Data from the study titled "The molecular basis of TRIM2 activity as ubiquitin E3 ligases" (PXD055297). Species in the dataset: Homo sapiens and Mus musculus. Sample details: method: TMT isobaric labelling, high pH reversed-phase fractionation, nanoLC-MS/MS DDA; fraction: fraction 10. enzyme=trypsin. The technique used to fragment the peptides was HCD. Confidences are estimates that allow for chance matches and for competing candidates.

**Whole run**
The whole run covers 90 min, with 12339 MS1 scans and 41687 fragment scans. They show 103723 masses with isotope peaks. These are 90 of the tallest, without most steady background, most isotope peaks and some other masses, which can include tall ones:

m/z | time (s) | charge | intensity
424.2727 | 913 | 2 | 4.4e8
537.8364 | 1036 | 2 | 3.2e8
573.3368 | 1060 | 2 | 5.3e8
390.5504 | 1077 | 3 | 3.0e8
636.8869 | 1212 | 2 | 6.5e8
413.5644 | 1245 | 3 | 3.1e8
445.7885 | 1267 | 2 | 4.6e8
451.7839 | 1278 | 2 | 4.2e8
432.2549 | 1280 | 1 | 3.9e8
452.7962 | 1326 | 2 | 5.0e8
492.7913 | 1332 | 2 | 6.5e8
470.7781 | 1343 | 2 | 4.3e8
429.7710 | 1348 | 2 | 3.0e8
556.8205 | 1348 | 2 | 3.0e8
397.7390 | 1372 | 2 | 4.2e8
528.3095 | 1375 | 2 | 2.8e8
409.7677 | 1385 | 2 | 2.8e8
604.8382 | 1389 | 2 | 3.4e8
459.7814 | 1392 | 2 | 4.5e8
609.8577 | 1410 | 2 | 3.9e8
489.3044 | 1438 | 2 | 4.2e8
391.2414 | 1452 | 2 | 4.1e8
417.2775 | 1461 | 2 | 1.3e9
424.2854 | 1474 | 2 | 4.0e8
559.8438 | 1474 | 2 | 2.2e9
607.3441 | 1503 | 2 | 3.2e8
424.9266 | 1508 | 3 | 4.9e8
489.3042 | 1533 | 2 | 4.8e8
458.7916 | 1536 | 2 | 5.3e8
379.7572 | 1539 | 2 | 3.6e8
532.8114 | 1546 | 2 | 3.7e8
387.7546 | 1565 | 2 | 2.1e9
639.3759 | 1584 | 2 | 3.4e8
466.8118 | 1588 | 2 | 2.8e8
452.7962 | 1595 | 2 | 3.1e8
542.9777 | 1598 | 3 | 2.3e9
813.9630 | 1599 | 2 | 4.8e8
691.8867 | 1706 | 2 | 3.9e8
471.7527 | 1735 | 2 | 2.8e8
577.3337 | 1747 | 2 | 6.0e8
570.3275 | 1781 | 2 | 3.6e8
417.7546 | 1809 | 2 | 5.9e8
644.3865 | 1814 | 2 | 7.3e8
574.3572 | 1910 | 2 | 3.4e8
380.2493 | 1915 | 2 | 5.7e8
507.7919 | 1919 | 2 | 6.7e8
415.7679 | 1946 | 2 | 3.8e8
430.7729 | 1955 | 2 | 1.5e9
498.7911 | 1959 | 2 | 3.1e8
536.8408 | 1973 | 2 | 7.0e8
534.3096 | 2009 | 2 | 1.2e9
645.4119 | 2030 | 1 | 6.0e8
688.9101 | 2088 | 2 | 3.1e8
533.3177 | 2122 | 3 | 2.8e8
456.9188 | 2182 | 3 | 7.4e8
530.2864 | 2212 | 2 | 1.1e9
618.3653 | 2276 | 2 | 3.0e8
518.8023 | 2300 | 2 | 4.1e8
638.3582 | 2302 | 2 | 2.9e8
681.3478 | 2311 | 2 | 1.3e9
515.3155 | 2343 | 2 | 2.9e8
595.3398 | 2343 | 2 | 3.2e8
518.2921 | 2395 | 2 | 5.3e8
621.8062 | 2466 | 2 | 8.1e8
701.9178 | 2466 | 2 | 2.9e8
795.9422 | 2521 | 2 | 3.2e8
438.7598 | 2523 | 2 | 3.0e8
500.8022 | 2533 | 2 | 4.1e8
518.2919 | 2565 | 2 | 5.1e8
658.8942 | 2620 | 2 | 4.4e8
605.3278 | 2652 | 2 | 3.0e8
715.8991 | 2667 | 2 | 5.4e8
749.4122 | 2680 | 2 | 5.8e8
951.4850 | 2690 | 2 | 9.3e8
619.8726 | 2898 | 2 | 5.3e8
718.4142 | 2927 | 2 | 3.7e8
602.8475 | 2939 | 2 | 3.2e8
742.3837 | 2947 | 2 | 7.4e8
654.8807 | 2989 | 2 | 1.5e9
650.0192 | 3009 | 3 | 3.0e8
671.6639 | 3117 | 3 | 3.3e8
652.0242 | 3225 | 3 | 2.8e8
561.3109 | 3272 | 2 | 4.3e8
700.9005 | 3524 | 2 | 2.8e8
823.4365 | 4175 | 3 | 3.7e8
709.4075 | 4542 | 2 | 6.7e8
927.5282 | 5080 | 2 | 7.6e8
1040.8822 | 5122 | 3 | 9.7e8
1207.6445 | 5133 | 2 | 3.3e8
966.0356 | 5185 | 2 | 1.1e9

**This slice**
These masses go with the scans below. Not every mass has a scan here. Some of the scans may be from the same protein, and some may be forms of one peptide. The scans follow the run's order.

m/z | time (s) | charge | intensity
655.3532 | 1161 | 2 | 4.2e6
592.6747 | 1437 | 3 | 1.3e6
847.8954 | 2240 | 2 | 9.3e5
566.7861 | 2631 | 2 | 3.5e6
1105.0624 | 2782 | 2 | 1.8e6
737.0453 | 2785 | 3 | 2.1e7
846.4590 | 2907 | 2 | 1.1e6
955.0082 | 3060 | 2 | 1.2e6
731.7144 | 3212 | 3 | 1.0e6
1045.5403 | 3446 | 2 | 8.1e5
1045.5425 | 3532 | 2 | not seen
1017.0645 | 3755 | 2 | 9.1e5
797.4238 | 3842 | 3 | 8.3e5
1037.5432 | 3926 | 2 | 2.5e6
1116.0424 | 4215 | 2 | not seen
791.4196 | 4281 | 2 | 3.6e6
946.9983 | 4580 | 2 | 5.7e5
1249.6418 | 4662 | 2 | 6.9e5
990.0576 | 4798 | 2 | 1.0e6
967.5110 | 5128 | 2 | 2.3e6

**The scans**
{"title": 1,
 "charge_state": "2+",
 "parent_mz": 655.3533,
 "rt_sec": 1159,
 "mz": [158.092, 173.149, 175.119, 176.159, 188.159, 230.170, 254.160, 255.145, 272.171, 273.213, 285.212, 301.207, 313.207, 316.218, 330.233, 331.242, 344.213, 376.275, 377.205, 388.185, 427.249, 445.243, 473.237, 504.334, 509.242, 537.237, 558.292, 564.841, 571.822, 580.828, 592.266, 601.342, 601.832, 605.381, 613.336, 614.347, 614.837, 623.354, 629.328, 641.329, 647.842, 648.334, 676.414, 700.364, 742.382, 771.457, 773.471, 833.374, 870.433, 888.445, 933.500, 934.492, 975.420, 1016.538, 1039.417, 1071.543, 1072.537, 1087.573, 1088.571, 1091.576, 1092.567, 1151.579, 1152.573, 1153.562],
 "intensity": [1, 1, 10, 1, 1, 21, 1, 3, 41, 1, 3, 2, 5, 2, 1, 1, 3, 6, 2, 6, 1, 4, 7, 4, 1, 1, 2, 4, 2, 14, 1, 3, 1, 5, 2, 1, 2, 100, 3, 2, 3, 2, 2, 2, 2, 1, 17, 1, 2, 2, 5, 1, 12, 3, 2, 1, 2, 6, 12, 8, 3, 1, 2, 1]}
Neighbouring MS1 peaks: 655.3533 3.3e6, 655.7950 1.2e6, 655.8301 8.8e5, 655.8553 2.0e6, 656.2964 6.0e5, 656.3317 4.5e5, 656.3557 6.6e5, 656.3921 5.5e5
Labelled peaks: 230.17 -> tag ion, 376.28 -> y1, 377.21 -> b1, 473.24 -> b2-CH4SO, 504.33 -> y2, 509.24 -> a2, 537.24 -> b2, 605.38 -> y3, 623.35 -> prec-CH4SO++, 641.33 -> b4-CH4SO, 676.41 -> y4, 773.47 -> y5, 870.43 -> b6-CH4SO, 933.50 -> y6
Potential peptides: {"[+229.1629]-M[+15.9949]C[+57.0215]PATQK[+229.1629]": 0.90}
Source protein: Pinin (Pnn, O35691)

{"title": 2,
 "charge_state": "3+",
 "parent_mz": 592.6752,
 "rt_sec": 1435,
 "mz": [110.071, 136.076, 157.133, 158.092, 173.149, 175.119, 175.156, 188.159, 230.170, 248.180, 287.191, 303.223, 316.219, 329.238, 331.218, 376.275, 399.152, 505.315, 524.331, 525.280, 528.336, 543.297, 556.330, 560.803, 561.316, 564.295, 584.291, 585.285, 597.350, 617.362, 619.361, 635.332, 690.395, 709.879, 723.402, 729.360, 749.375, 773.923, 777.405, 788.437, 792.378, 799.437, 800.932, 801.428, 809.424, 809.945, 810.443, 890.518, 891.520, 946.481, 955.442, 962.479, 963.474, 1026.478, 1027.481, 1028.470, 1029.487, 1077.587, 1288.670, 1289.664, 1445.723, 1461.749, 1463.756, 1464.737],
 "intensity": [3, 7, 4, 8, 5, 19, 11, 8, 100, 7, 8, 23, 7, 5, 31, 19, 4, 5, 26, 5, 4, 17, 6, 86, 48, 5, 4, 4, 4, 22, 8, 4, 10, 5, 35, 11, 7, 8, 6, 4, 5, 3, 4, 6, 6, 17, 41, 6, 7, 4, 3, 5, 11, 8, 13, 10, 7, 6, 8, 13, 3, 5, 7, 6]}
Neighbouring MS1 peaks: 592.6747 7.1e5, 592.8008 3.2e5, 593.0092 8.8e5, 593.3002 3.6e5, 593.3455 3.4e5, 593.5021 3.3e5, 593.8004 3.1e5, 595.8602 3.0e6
Labelled peaks: 230.17 -> tag ion, 303.22 -> a1, 331.22 -> b1, 376.28 -> y1, 399.15 -> internal PDAD, 505.32 -> y2, 524.33 -> y5++, 525.28 -> b3-H2O, 543.30 -> b3, 617.36 -> y7++, 619.36 -> y3, 690.40 -> y4, 723.40 -> y9++, 729.36 -> b5
Potential peptides: {"[+229.1629]-TPDADK[+229.1629]ANEK[+229.1629]": 0.99}
Source protein: Heat shock protein 105 kDa (Hsph1, Q61699)

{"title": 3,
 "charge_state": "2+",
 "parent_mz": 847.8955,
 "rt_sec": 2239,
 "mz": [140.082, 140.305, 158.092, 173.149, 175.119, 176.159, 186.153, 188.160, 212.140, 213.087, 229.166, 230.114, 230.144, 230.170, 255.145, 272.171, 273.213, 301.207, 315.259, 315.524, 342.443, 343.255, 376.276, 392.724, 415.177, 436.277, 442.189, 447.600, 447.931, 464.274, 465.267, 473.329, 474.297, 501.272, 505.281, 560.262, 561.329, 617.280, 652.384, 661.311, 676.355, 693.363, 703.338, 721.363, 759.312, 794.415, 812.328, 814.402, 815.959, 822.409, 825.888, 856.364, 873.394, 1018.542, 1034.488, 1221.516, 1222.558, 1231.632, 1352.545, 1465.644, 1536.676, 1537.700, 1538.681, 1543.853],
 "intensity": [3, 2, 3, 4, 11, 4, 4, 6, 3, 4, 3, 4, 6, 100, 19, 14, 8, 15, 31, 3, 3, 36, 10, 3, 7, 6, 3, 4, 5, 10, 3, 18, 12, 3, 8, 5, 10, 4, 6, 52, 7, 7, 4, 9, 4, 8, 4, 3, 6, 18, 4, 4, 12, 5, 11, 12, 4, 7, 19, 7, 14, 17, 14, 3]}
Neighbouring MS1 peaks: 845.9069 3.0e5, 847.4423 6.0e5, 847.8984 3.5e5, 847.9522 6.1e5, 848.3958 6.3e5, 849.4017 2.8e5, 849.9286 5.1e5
Labelled peaks: 158.09 -> y1-NH3, 175.12 -> y1, 213.09 -> internal PD, 230.11 -> internal TQ, 230.17 -> tag ion, 255.15 -> y2-NH3, 272.17 -> y2, 315.26 -> a1, 343.26 -> b1, 415.18 -> y3-NH3, 474.30 -> b2, 560.26 -> y4, 561.33 -> b3, 661.31 -> y5, 693.36 -> a4, 721.36 -> b4, 759.31 -> y6-NH3, 794.42 -> a5, 822.41 -> b5, 856.36 -> y7-NH3, 873.39 -> y7, 1034.49 -> b7, 1221.52 -> y10, 1352.55 -> y11
Potential peptides: {"[+229.1629]-IMSC[+57.0215]TPDTQC[+57.0215]PR": 0.99}
Source protein: (E3-independent) E2 ubiquitin-conjugating enzyme UBE2O (Ube2o, Q6ZPJ3)

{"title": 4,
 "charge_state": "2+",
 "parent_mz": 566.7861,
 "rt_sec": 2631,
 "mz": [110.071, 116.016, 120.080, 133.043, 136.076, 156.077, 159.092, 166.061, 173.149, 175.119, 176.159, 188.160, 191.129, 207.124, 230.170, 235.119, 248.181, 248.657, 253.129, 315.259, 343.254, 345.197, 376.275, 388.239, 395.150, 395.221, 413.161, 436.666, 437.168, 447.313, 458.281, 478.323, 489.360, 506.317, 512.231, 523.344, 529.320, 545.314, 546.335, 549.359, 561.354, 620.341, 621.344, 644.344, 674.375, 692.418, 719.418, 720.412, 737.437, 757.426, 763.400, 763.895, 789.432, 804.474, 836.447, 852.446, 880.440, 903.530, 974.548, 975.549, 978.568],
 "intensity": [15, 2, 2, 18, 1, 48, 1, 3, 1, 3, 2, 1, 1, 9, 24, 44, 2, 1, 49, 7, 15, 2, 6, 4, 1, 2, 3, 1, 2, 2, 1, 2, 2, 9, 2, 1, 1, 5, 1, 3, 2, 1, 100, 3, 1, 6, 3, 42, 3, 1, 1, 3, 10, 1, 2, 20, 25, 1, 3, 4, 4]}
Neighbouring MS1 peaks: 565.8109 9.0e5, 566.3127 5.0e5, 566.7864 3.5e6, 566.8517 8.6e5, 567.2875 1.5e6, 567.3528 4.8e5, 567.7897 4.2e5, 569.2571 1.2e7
Labelled peaks: 110.07 -> immonium H, 133.04 -> immonium C(cam), 136.08 -> immonium Y, 156.08 -> y1, 230.17 -> tag ion, 235.12 -> y2-H2O, 253.13 -> y2, 315.26 -> a1, 343.25 -> b1, 395.15 -> y3-H2O, 413.16 -> y3, 478.32 -> a2, 506.32 -> b2, 512.23 -> y4, 621.34 -> b3, 692.42 -> a4, 720.41 -> b4, 852.45 -> a5, 880.44 -> b5
Potential peptides: {"[+229.1629]-LYDVC[+57.0215]PH": 0.99}
Source protein: (E3-independent) E2 ubiquitin-conjugating enzyme UBE2O (Ube2o, Q6ZPJ3)

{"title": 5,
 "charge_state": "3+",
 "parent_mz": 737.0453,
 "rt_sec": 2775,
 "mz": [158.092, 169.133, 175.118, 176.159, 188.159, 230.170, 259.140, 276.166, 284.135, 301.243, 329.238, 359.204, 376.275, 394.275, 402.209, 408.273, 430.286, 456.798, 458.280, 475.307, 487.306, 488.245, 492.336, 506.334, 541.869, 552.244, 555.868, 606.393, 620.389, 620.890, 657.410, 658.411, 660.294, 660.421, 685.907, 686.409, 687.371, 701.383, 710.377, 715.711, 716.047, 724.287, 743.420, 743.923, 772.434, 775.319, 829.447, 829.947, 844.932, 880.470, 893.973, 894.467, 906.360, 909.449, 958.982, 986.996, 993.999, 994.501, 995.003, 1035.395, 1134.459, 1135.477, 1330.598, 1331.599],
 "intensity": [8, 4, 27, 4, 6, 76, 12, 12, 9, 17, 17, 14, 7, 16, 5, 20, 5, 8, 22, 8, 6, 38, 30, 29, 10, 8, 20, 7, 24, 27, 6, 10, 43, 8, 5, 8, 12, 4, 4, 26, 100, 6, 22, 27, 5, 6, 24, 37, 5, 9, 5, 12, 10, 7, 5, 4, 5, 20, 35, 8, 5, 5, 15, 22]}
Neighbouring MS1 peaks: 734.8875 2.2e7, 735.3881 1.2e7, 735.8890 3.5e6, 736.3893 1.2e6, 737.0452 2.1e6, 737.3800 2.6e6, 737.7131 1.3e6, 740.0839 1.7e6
Labelled peaks: 158.09 -> y1-NH3, 175.12 -> y1, 230.17 -> tag ion, 259.14 -> y2-NH3, 276.17 -> y2, 301.24 -> a1, 329.24 -> b1, 359.20 -> y3-CH4SO, 408.27 -> b3++, 430.29 -> a2, 456.80 -> b4++, 458.28 -> b2, 488.25 -> y4-CH4SO, 506.33 -> b5++, 552.24 -> y4, 555.87 -> b6++, 620.39 -> b7++, 620.89 -> b7++ isotope, 660.29 -> y6-CH4SO, 685.91 -> b8++, 686.41 -> b8++ isotope, 715.71 -> prec-CH4SO+++, 724.29 -> y6, 743.42 -> b9++, 743.92 -> b9++ isotope, 775.32 -> y7-CH4SO, 829.45 -> b11++, 829.95 -> b11++ isotope, 893.97 -> b12++, 906.36 -> y8-CH4SO, 1330.60 -> y12-CH4SO, 1331.60 -> y12-CH4SO isotope
Potential peptides: {"[+229.1629]-VEK[+229.1629]PVVEMDGDEM[+15.9949]TR": 0.99}
Source protein: Isocitrate dehydrogenase [NADP], mitochondrial (Idh2, P54071)

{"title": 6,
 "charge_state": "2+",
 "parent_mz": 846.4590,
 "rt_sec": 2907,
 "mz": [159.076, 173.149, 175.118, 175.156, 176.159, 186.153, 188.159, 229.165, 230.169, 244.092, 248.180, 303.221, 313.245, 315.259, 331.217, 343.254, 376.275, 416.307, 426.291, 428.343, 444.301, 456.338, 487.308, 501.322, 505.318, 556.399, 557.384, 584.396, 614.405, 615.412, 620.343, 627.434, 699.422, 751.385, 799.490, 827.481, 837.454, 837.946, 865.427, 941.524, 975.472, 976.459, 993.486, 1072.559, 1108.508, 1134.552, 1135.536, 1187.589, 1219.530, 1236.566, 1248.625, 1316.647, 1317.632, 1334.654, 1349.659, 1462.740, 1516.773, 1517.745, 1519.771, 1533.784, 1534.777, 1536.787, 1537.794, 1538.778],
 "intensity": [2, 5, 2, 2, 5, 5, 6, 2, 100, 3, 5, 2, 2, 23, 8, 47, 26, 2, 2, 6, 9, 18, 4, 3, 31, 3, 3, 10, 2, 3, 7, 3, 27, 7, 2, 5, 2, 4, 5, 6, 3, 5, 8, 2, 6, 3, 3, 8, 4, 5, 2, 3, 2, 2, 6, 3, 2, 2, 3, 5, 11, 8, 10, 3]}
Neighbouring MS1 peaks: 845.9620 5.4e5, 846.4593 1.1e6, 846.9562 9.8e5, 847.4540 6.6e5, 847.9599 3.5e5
Labelled peaks: 230.17 -> tag ion, 244.09 -> internal QD, 315.26 -> a1, 343.25 -> b1, 376.28 -> y1, 428.34 -> a2, 456.34 -> b2, 487.31 -> y2-H2O, 505.32 -> y2, 556.40 -> a3, 584.40 -> b3, 620.34 -> y3, 699.42 -> b4, 751.39 -> y4, 799.49 -> a5, 827.48 -> b5, 837.45 -> prec-H2O++, 837.95 -> prec-NH3++, 865.43 -> y5, 941.52 -> b6, 975.47 -> y6-H2O, 976.46 -> y6-NH3, 993.49 -> y6, 1072.56 -> b7, 1108.51 -> y7, 1187.59 -> b8, 1236.57 -> y8, 1349.66 -> y9
Potential peptides: {"[+229.1629]-LIQDQNMDEK[+229.1629]": 0.90}
Source protein: Pinin (Pnn, O35691)

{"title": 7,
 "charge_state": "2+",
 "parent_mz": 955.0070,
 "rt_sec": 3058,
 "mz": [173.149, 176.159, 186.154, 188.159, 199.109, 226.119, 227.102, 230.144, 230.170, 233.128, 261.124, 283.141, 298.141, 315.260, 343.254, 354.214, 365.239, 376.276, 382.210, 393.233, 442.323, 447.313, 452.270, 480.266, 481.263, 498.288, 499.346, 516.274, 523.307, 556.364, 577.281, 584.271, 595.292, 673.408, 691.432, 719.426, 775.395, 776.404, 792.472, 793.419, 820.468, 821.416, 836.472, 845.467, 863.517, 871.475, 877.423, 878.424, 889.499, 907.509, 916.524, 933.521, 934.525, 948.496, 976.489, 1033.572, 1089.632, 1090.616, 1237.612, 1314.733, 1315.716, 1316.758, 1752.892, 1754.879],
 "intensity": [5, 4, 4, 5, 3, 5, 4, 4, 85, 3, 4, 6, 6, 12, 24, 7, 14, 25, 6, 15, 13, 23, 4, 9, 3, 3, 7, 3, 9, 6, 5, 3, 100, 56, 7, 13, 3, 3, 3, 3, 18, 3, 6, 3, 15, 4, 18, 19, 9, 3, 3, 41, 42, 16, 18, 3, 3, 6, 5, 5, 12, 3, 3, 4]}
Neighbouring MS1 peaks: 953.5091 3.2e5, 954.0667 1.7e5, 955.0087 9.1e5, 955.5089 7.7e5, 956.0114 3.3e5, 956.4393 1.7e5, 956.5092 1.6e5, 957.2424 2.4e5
Labelled peaks: 199.11 -> internal PE-CO, 226.12 -> internal PQ, 227.10 -> internal PE, 230.17 -> tag ion, 233.13 -> internal PY-CO, 261.12 -> internal PY, 283.14 -> internal PQG, 298.14 -> internal PEA, 365.24 -> a1, 376.28 -> y1, 382.21 -> internal PQGV, 393.23 -> b1, 447.31 -> y2, 452.27 -> a2, 480.27 -> b2, 577.28 -> b3-H2O, 595.29 -> b3, 673.41 -> y4, 836.47 -> y5, 877.42 -> b6, 878.42 -> b6 isotope, 933.52 -> y6, 934.53 -> y6 isotope, 948.50 -> a7, 976.49 -> b7, 1314.73 -> y10
Potential peptides: {"[+229.1629]-YSDPQGVPYPEAK[+229.1629]": 0.99}
Source protein: Heat shock protein 105 kDa (Hsph1, Q61699)

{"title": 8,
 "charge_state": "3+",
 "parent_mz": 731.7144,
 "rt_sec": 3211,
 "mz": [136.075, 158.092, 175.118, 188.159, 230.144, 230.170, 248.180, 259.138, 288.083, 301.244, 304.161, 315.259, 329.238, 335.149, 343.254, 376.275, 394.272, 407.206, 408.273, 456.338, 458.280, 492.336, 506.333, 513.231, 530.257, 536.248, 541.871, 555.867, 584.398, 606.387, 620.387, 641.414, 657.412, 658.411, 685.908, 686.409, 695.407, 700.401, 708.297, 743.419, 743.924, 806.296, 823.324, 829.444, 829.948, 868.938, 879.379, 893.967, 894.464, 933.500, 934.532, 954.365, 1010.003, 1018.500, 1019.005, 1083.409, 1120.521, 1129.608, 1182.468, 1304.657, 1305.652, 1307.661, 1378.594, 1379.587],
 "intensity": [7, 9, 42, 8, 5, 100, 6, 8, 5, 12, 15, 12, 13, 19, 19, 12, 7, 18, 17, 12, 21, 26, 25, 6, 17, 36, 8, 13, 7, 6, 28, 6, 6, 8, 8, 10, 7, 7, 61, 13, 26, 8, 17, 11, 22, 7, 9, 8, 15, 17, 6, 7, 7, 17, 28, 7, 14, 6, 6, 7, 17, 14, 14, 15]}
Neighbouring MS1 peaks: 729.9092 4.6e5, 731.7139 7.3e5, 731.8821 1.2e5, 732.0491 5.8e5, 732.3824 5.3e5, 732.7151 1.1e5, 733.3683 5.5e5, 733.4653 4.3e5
Relative to scan 5, the neutral mass is about 15.99 Da lighter. The peaks in common include that scan's b5++, b6++, b7++, b8++, b9++, b11++, b12++ and y1. Shifted by that mass: that scan's y4 to 536.25, y6 to 708.30.
Labelled peaks: 158.09 -> y1-NH3, 175.12 -> y1, 230.17 -> tag ion, 259.14 -> y2-NH3, 288.08 -> internal DGD, 301.24 -> a1, 329.24 -> b1, 407.21 -> y3, 408.27 -> b3++, 458.28 -> b2, 506.33 -> b5++, 536.25 -> y4, 555.87 -> b6++, 620.39 -> b7++, 685.91 -> b8++, 686.41 -> b8++ isotope, 708.30 -> y6, 743.42 -> b9++, 806.30 -> y7-NH3, 823.32 -> y7, 829.44 -> b11++, 893.97 -> b12++, 894.46 -> b12++ isotope, 954.37 -> y8, 1010.00 -> b14++, 1083.41 -> y9, 1182.47 -> y10, 1378.59 -> y12, 1379.59 -> y12 isotope
Potential peptides: {"[+229.1629]-VEK[+229.1629]PVVEMDGDEMTR": 0.99}
Source protein: Isocitrate dehydrogenase [NADP], mitochondrial (Idh2, P54071)

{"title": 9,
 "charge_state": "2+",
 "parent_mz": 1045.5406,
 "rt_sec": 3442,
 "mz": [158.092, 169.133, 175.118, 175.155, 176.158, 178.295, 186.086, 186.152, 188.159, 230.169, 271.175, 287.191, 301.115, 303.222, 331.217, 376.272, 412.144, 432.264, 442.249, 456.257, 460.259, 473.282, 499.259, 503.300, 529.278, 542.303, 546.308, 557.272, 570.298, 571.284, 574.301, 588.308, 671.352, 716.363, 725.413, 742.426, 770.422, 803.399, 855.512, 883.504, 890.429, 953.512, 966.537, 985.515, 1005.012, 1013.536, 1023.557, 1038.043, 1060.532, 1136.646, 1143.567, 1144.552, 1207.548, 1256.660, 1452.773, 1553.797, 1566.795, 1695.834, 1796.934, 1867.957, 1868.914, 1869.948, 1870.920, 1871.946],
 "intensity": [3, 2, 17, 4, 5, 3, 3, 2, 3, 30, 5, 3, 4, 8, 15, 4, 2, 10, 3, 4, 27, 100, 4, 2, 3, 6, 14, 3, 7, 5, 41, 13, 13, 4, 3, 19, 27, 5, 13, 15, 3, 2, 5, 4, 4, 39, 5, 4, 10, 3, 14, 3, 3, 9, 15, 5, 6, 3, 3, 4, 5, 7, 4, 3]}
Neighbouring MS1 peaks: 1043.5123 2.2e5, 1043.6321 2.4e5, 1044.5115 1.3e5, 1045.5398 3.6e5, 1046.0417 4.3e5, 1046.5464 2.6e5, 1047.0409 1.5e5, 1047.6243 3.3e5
Labelled peaks: 158.09 -> y1-NH3, 175.12 -> y1, 186.09 -> internal GQ, 230.17 -> tag ion, 271.18 -> y2-NH3, 301.12 -> internal QN[+0.9840]G, 303.22 -> a1, 331.22 -> b1, 432.26 -> a2, 442.25 -> b2-H2O, 456.26 -> y4-NH3, 460.26 -> b2, 473.28 -> y4, 546.31 -> a3, 557.27 -> b3-NH3, 571.28 -> y5-NH3, 574.30 -> b3, 588.31 -> y5, 671.35 -> b4, 716.36 -> y6, 742.43 -> a5, 770.42 -> b5, 803.40 -> y7, 855.51 -> a6, 883.50 -> b6, 890.43 -> y8, 966.54 -> b7-CH4SO, 1013.54 -> prec-CH4SO++, 1023.56 -> b8-CH4SO, 1060.53 -> y10, 1136.65 -> b9-CH4SO, 1143.57 -> y11-CH4SO, 1256.66 -> y12-CH4SO, 1452.77 -> y14-CH4SO, 1553.80 -> b13-CH4SO
Potential peptides: {"[+229.1629]-TENPVIM[+15.9949]GLSSQN[+0.9840]GQLR": 0.99}
Source protein: Probable ATP-dependent RNA helicase DDX6 (Ddx6, P54823)

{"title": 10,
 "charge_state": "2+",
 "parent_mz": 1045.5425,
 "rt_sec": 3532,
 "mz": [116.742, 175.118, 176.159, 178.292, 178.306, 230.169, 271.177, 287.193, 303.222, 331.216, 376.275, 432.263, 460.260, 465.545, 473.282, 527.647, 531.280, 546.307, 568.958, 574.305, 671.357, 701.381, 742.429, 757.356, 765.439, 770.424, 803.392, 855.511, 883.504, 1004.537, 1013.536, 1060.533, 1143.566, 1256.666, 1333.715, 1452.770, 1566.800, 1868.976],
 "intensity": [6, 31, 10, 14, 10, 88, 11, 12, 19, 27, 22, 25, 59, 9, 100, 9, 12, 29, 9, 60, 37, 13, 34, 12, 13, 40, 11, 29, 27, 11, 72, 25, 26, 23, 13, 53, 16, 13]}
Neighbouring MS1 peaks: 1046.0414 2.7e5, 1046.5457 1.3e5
Same precursor as scan 9. Shared peaks include that scan's b3, b4, b5, b6, y1, y4, y7 and y10.
Labelled peaks: 175.12 -> y1, 230.17 -> tag ion, 271.18 -> y2-NH3, 303.22 -> a1, 331.22 -> b1, 432.26 -> a2, 460.26 -> b2, 473.28 -> y4, 546.31 -> a3, 574.31 -> b3, 671.36 -> b4, 742.43 -> a5, 770.42 -> b5, 803.39 -> y7, 855.51 -> a6, 883.50 -> b6, 1013.54 -> prec-CH4SO++, 1060.53 -> y10, 1143.57 -> y11-CH4SO, 1452.77 -> y14-CH4SO
Potential peptides: {"[+229.1629]-TENPVIM[+15.9949]GLSSQN[+0.9840]GQLR": 0.90}
Source protein: Probable ATP-dependent RNA helicase DDX6 (Ddx6, P54823)

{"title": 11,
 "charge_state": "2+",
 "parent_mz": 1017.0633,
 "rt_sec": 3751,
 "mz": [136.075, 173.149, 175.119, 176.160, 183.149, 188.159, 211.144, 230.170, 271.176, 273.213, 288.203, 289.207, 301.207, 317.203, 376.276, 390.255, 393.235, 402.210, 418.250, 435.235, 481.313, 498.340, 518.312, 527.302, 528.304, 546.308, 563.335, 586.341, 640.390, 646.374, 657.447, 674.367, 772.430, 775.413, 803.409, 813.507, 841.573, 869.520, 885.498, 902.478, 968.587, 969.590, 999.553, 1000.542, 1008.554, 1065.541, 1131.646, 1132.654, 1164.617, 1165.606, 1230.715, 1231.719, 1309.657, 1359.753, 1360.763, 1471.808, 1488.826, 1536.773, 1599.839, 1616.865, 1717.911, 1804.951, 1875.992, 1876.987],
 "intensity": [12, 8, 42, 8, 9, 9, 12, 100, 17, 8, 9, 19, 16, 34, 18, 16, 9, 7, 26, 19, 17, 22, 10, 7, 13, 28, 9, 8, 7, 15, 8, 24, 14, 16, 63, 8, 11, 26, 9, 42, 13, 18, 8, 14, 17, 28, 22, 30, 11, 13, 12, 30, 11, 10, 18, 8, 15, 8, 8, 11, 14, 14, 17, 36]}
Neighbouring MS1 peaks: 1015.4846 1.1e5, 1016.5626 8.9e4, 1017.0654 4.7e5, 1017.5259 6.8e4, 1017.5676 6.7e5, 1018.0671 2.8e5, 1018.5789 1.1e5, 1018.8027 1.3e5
Labelled peaks: 136.08 -> immonium Y, 175.12 -> y1, 183.15 -> internal PI-CO, 211.14 -> internal PI, 230.17 -> tag ion, 271.18 -> y2-NH3, 288.20 -> y2, 289.21 -> a1, 317.20 -> b1, 390.26 -> a2, 418.25 -> b2, 481.31 -> y4-NH3, 498.34 -> y4, 518.31 -> a3, 546.31 -> b3, 646.37 -> a4, 674.37 -> b4, 775.41 -> a5, 803.41 -> b5, 869.52 -> y8, 902.48 -> b6, 968.59 -> y9, 1008.55 -> prec-NH3++, 1065.54 -> b7, 1131.65 -> y10, 1132.65 -> y10 isotope, 1164.62 -> b8, 1230.72 -> y11, 1359.75 -> y12
Potential peptides: {"[+229.1629]-STQQEVYVGSVQPILR": 0.99}
Source protein: Kinesin-like protein KIF22 (Kif22, Q3V300)

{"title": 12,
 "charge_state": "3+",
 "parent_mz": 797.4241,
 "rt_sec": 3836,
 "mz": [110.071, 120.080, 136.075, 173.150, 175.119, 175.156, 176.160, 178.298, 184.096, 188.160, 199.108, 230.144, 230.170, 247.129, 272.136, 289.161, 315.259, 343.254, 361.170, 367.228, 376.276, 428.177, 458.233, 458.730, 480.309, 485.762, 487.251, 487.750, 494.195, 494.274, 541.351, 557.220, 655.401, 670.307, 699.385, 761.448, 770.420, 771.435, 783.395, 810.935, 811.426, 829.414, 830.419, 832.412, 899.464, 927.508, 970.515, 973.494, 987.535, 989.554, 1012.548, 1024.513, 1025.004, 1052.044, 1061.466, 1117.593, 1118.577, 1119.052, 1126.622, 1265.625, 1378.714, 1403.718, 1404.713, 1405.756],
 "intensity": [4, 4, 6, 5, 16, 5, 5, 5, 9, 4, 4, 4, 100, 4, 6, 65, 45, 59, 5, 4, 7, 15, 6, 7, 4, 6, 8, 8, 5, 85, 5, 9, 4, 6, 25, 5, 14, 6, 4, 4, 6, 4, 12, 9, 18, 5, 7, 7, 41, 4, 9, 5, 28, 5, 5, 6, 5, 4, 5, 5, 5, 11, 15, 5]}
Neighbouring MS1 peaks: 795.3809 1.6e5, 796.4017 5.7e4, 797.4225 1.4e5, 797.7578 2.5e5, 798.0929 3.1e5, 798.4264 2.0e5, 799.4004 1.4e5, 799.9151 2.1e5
Labelled peaks: 136.08 -> immonium Y, 175.12 -> y1, 199.11 -> internal PT, 230.17 -> tag ion, 272.14 -> y2-NH3, 289.16 -> y2, 315.26 -> a1, 343.25 -> b1, 428.18 -> internal PTND, 485.76 -> y6-NH3++, 494.27 -> y6++, 541.35 -> b3, 557.22 -> internal PTNDE, 655.40 -> b4, 670.31 -> internal PTNDEL, 699.39 -> internal DPEK[+229.1629], 761.45 -> y4, 770.42 -> b5, 810.94 -> y11++, 899.46 -> b6, 970.52 -> y6-NH3, 987.54 -> y6, 1012.55 -> b7, 1024.51 -> y15++, 1265.63 -> y8, 1378.71 -> y9, 1403.72 -> b10, 1404.71 -> b10 isotope
Potential peptides: {"[+229.1629]-IPTNDELLYDPEK[+229.1629]DNR": 0.99}
Source protein: E2F-associated phosphoprotein (Eapp, Q5BU09)

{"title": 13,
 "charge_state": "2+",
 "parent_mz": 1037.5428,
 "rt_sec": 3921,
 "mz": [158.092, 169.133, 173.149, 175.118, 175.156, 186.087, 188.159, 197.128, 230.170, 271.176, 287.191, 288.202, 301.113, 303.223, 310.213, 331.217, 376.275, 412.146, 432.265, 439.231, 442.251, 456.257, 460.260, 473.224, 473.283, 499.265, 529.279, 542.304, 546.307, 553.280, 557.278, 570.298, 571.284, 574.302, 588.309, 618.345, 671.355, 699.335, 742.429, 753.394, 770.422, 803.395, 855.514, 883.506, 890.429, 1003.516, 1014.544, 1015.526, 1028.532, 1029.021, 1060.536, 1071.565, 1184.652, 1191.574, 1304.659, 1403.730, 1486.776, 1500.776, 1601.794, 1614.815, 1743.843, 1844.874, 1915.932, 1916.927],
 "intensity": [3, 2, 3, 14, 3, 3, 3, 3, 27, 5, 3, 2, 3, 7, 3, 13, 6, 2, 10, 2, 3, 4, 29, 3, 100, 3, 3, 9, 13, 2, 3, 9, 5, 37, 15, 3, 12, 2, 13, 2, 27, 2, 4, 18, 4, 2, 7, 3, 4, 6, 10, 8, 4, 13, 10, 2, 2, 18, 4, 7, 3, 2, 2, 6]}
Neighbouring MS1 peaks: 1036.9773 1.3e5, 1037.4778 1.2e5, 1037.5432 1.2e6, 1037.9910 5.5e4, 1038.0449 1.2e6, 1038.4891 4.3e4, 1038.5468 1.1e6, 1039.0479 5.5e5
Relative to scan 9, the neutral mass is about 16.00 Da lighter. The peaks in common include that scan's b5, b6, y1, y4, y5, y7, y8 and y10.
Labelled peaks: 158.09 -> y1-NH3, 169.13 -> internal PV-CO, 175.12 -> y1, 186.09 -> internal GQ, 197.13 -> internal PV, 230.17 -> tag ion, 271.18 -> y2-NH3, 288.20 -> y2, 301.11 -> internal QN[+0.9840]G, 303.22 -> a1, 310.21 -> internal PVI, 331.22 -> b1, 432.27 -> a2, 442.25 -> b2-H2O, 456.26 -> y4-NH3, 460.26 -> b2, 473.28 -> y4, 546.31 -> a3, 557.28 -> b3-NH3, 571.28 -> y5-NH3, 574.30 -> b3, 588.31 -> y5, 671.36 -> b4, 699.34 -> y6-NH3, 742.43 -> a5, 753.39 -> b5-NH3, 770.42 -> b5, 803.40 -> y7, 855.51 -> a6, 883.51 -> b6, 890.43 -> y8, 1003.52 -> y9, 1014.54 -> b7, 1028.53 -> prec-H2O++, 1029.02 -> prec-NH3++, 1060.54 -> y10, 1071.57 -> b8, 1184.65 -> b9, 1191.57 -> y11, 1304.66 -> y12, 1403.73 -> y13, 1486.78 -> b12, 1500.78 -> y14, 1601.79 -> b13, 1614.82 -> y15
Potential peptides: {"[+229.1629]-TENPVIMGLSSQN[+0.9840]GQLR": 0.99}
Source protein: Probable ATP-dependent RNA helicase DDX6 (Ddx6, P54823)

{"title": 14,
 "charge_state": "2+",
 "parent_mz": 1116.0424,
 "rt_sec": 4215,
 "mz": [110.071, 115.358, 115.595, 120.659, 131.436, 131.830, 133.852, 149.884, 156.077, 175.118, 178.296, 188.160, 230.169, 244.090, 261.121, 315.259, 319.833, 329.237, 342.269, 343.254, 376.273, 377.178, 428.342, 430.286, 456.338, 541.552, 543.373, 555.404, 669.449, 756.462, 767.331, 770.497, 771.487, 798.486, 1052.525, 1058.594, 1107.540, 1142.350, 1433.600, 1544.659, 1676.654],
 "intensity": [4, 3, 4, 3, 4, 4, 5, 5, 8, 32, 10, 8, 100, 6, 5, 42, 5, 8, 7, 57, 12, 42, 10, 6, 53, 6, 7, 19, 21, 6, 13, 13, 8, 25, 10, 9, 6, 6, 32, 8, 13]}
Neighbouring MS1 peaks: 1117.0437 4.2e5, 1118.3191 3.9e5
Labelled peaks: 175.12 -> y1, 230.17 -> tag ion, 244.09 -> internal NE, 261.12 -> internal PY, 315.26 -> a1, 343.25 -> b1, 377.18 -> y3, 428.34 -> a2, 456.34 -> b2, 555.40 -> b3, 669.45 -> b4, 767.33 -> y7, 770.50 -> a5, 798.49 -> b5, 1058.59 -> b7, 1107.54 -> prec-NH3++, 1433.60 -> y12, 1676.65 -> y14
Potential peptides: {"[+229.1629]-ILVNEPYYNEAGFDSDR": 0.99}
Source protein: (E3-independent) E2 ubiquitin-conjugating enzyme UBE2O (Ube2o, Q6ZPJ3)

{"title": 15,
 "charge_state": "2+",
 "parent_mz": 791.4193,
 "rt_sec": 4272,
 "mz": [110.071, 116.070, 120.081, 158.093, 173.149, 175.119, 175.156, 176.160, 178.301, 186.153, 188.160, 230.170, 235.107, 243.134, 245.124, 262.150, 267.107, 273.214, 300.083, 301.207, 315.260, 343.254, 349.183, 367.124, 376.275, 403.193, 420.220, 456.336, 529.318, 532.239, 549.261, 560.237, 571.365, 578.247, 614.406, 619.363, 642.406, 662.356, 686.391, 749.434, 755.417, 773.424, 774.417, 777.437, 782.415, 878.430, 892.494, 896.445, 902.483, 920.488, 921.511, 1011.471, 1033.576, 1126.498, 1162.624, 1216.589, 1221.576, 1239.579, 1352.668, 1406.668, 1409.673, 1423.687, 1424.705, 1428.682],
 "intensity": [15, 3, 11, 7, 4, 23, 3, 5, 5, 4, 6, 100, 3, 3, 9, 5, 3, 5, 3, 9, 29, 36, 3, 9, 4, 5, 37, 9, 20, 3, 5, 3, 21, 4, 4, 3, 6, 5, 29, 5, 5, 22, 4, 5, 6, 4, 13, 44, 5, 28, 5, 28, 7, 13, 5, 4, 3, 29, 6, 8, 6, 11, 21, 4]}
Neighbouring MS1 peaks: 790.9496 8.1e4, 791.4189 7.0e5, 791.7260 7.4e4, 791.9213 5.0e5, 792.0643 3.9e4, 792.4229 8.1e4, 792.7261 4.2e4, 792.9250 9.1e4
Labelled peaks: 120.08 -> immonium F, 158.09 -> y1-NH3, 175.12 -> y1, 230.17 -> tag ion, 235.11 -> internal SF, 243.13 -> internal IE, 245.12 -> y2-NH3, 262.15 -> y2, 315.26 -> a1, 343.25 -> b1, 403.19 -> y4-NH3, 420.22 -> y4, 456.34 -> b2, 532.24 -> y5-NH3, 549.26 -> y5, 571.37 -> b3, 686.39 -> b4, 755.42 -> b5-H2O, 773.42 -> b5, 782.42 -> prec-H2O++, 878.43 -> y8-H2O, 892.49 -> a6, 896.45 -> y8, 902.48 -> b6-H2O, 920.49 -> b6, 1011.47 -> y9, 1033.58 -> b7, 1126.50 -> y10, 1162.62 -> b8, 1221.58 -> y11-H2O, 1239.58 -> y11
Potential peptides: {"[+229.1629]-ILDDSFIEGTSR": 0.99}
Source protein: Palmitoyltransferase ZDHHC6 (Zdhhc6, Q9CPV7)

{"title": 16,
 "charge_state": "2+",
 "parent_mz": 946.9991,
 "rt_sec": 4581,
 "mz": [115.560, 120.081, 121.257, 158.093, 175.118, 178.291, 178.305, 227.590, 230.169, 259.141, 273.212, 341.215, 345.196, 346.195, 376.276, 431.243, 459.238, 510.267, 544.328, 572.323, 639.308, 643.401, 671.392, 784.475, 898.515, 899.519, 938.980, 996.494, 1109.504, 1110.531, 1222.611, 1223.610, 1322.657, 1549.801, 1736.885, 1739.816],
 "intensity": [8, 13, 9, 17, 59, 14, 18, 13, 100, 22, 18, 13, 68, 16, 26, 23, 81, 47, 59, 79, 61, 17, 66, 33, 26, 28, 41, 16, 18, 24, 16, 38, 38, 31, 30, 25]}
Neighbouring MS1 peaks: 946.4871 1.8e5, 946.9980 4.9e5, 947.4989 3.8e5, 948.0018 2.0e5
Labelled peaks: none
Potential peptides: not identified

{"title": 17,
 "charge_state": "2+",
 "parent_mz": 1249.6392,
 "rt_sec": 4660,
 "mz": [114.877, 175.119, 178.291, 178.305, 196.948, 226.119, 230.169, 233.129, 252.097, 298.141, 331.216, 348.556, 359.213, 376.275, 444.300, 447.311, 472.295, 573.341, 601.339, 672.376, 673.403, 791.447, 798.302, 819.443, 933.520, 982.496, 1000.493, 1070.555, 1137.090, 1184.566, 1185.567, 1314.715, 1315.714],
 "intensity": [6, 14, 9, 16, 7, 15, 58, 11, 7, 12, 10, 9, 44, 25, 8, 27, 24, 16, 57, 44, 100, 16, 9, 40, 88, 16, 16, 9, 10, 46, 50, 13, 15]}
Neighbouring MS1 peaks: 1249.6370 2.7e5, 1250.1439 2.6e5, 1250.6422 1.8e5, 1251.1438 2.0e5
Compared with scan 7, this peptide measures about 589.26 Da heavier. Recurring here: that scan's y1, y2, y4, y6 and y10. Moved by the same mass: that scan's b1 to 982.50 (b6 here), b3 to 1184.57 (b8 here).
Labelled peaks: 226.12 -> internal PQ, 230.17 -> tag ion, 298.14 -> internal PEA, 331.22 -> a1, 359.21 -> b1, 376.28 -> y1, 444.30 -> a2, 447.31 -> y2, 472.30 -> b2, 573.34 -> a3, 601.34 -> b3, 672.38 -> b4, 673.40 -> y4, 791.45 -> a5, 819.44 -> b5, 933.52 -> y6, 982.50 -> b6, 1184.57 -> b8, 1185.57 -> b8 isotope, 1314.72 -> y10, 1315.71 -> y10 isotope
Potential peptides: {"[+229.1629]-ELEAFYSDPQGVPYPEAK[+229.1629]": 0.99}
Source protein: Heat shock protein 105 kDa (Hsph1, Q61699)

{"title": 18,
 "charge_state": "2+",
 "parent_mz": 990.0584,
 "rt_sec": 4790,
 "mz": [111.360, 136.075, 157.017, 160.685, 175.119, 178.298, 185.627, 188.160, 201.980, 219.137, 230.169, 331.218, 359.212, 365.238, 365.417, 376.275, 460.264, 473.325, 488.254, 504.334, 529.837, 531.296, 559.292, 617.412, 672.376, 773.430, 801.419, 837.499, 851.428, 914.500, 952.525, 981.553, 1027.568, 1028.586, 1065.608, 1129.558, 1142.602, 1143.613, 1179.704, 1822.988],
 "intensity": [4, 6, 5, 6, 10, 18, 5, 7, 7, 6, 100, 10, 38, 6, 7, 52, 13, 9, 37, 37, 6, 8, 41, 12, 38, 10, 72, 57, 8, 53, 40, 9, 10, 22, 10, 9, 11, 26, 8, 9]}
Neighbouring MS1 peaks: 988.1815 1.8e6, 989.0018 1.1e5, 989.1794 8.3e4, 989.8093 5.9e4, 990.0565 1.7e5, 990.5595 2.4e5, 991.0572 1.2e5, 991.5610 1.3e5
Labelled peaks: 136.08 -> immonium Y, 230.17 -> tag ion, 331.22 -> a1, 359.21 -> b1, 376.28 -> y1, 460.26 -> a2, 488.25 -> b2, 504.33 -> y2, 531.30 -> a3, 559.29 -> b3, 617.41 -> y3, 672.38 -> b4, 801.42 -> b5, 837.50 -> y5, 914.50 -> b6, 952.53 -> y6, 981.55 -> prec-NH3++, 1065.61 -> y7, 1142.60 -> b8
Potential peptides: {"[+229.1629]-EEALELIN[+0.9840]GYIQK[+229.1629]": 0.99}
Source protein: Peptidyl-prolyl cis-trans isomerase NIMA-interacting 1 (Pin1, Q9QUR7)

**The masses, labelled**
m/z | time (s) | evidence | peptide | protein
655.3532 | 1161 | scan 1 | [+229.1629]-M[+15.9949]C[+57.0215]PATQK[+229.1629] | Pnn
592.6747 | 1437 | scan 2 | [+229.1629]-TPDADK[+229.1629]ANEK[+229.1629] | Hsph1
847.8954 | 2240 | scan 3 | [+229.1629]-IMSC[+57.0215]TPDTQC[+57.0215]PR | Ube2o
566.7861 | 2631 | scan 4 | [+229.1629]-LYDVC[+57.0215]PH | Ube2o
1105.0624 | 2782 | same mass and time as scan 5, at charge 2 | [+229.1629]-VEK[+229.1629]PVVEMDGDEM[+15.9949]TR | Idh2
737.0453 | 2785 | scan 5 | [+229.1629]-VEK[+229.1629]PVVEMDGDEM[+15.9949]TR | Idh2
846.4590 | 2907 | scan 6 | [+229.1629]-LIQDQNMDEK[+229.1629] | Pnn
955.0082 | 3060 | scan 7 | [+229.1629]-YSDPQGVPYPEAK[+229.1629] | Hsph1
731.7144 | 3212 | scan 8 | [+229.1629]-VEK[+229.1629]PVVEMDGDEMTR | Idh2
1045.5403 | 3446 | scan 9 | [+229.1629]-TENPVIM[+15.9949]GLSSQN[+0.9840]GQLR | Ddx6
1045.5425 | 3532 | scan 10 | [+229.1629]-TENPVIM[+15.9949]GLSSQN[+0.9840]GQLR | Ddx6
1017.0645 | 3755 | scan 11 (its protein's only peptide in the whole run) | [+229.1629]-STQQEVYVGSVQPILR | Kif22 (rests on one peptide)
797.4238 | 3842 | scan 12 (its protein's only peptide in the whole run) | [+229.1629]-IPTNDELLYDPEK[+229.1629]DNR | Eapp (rests on one peptide)
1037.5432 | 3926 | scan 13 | [+229.1629]-TENPVIMGLSSQN[+0.9840]GQLR | Ddx6
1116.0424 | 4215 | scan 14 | [+229.1629]-ILVNEPYYNEAGFDSDR | Ube2o
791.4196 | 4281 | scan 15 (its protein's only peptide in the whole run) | [+229.1629]-ILDDSFIEGTSR | Zdhhc6 (rests on one peptide)
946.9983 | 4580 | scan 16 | no label | -
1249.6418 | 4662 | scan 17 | [+229.1629]-ELEAFYSDPQGVPYPEAK[+229.1629] | Hsph1
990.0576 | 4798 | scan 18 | [+229.1629]-EEALELIN[+0.9840]GYIQK[+229.1629] | Pin1
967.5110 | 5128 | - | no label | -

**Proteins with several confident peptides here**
- Scans 1 and 6: 2 peptides of Pinin (Pnn, O35691). These scans cover residues 127-136 and 247-253 of its 725 residues.
- Scans 2, 7 and 17: 3 peptides of Heat shock protein 105 kDa (Hsph1, Q61699). These scans cover residues 441-458 and 568-577 of its 858 residues.
- Scans 3, 4 and 14: 3 peptides of (E3-independent) E2 ubiquitin-conjugating enzyme UBE2O (Ube2o, Q6ZPJ3). These scans cover residues 235-241, 392-403 and 1069-1085 of its 1288 residues.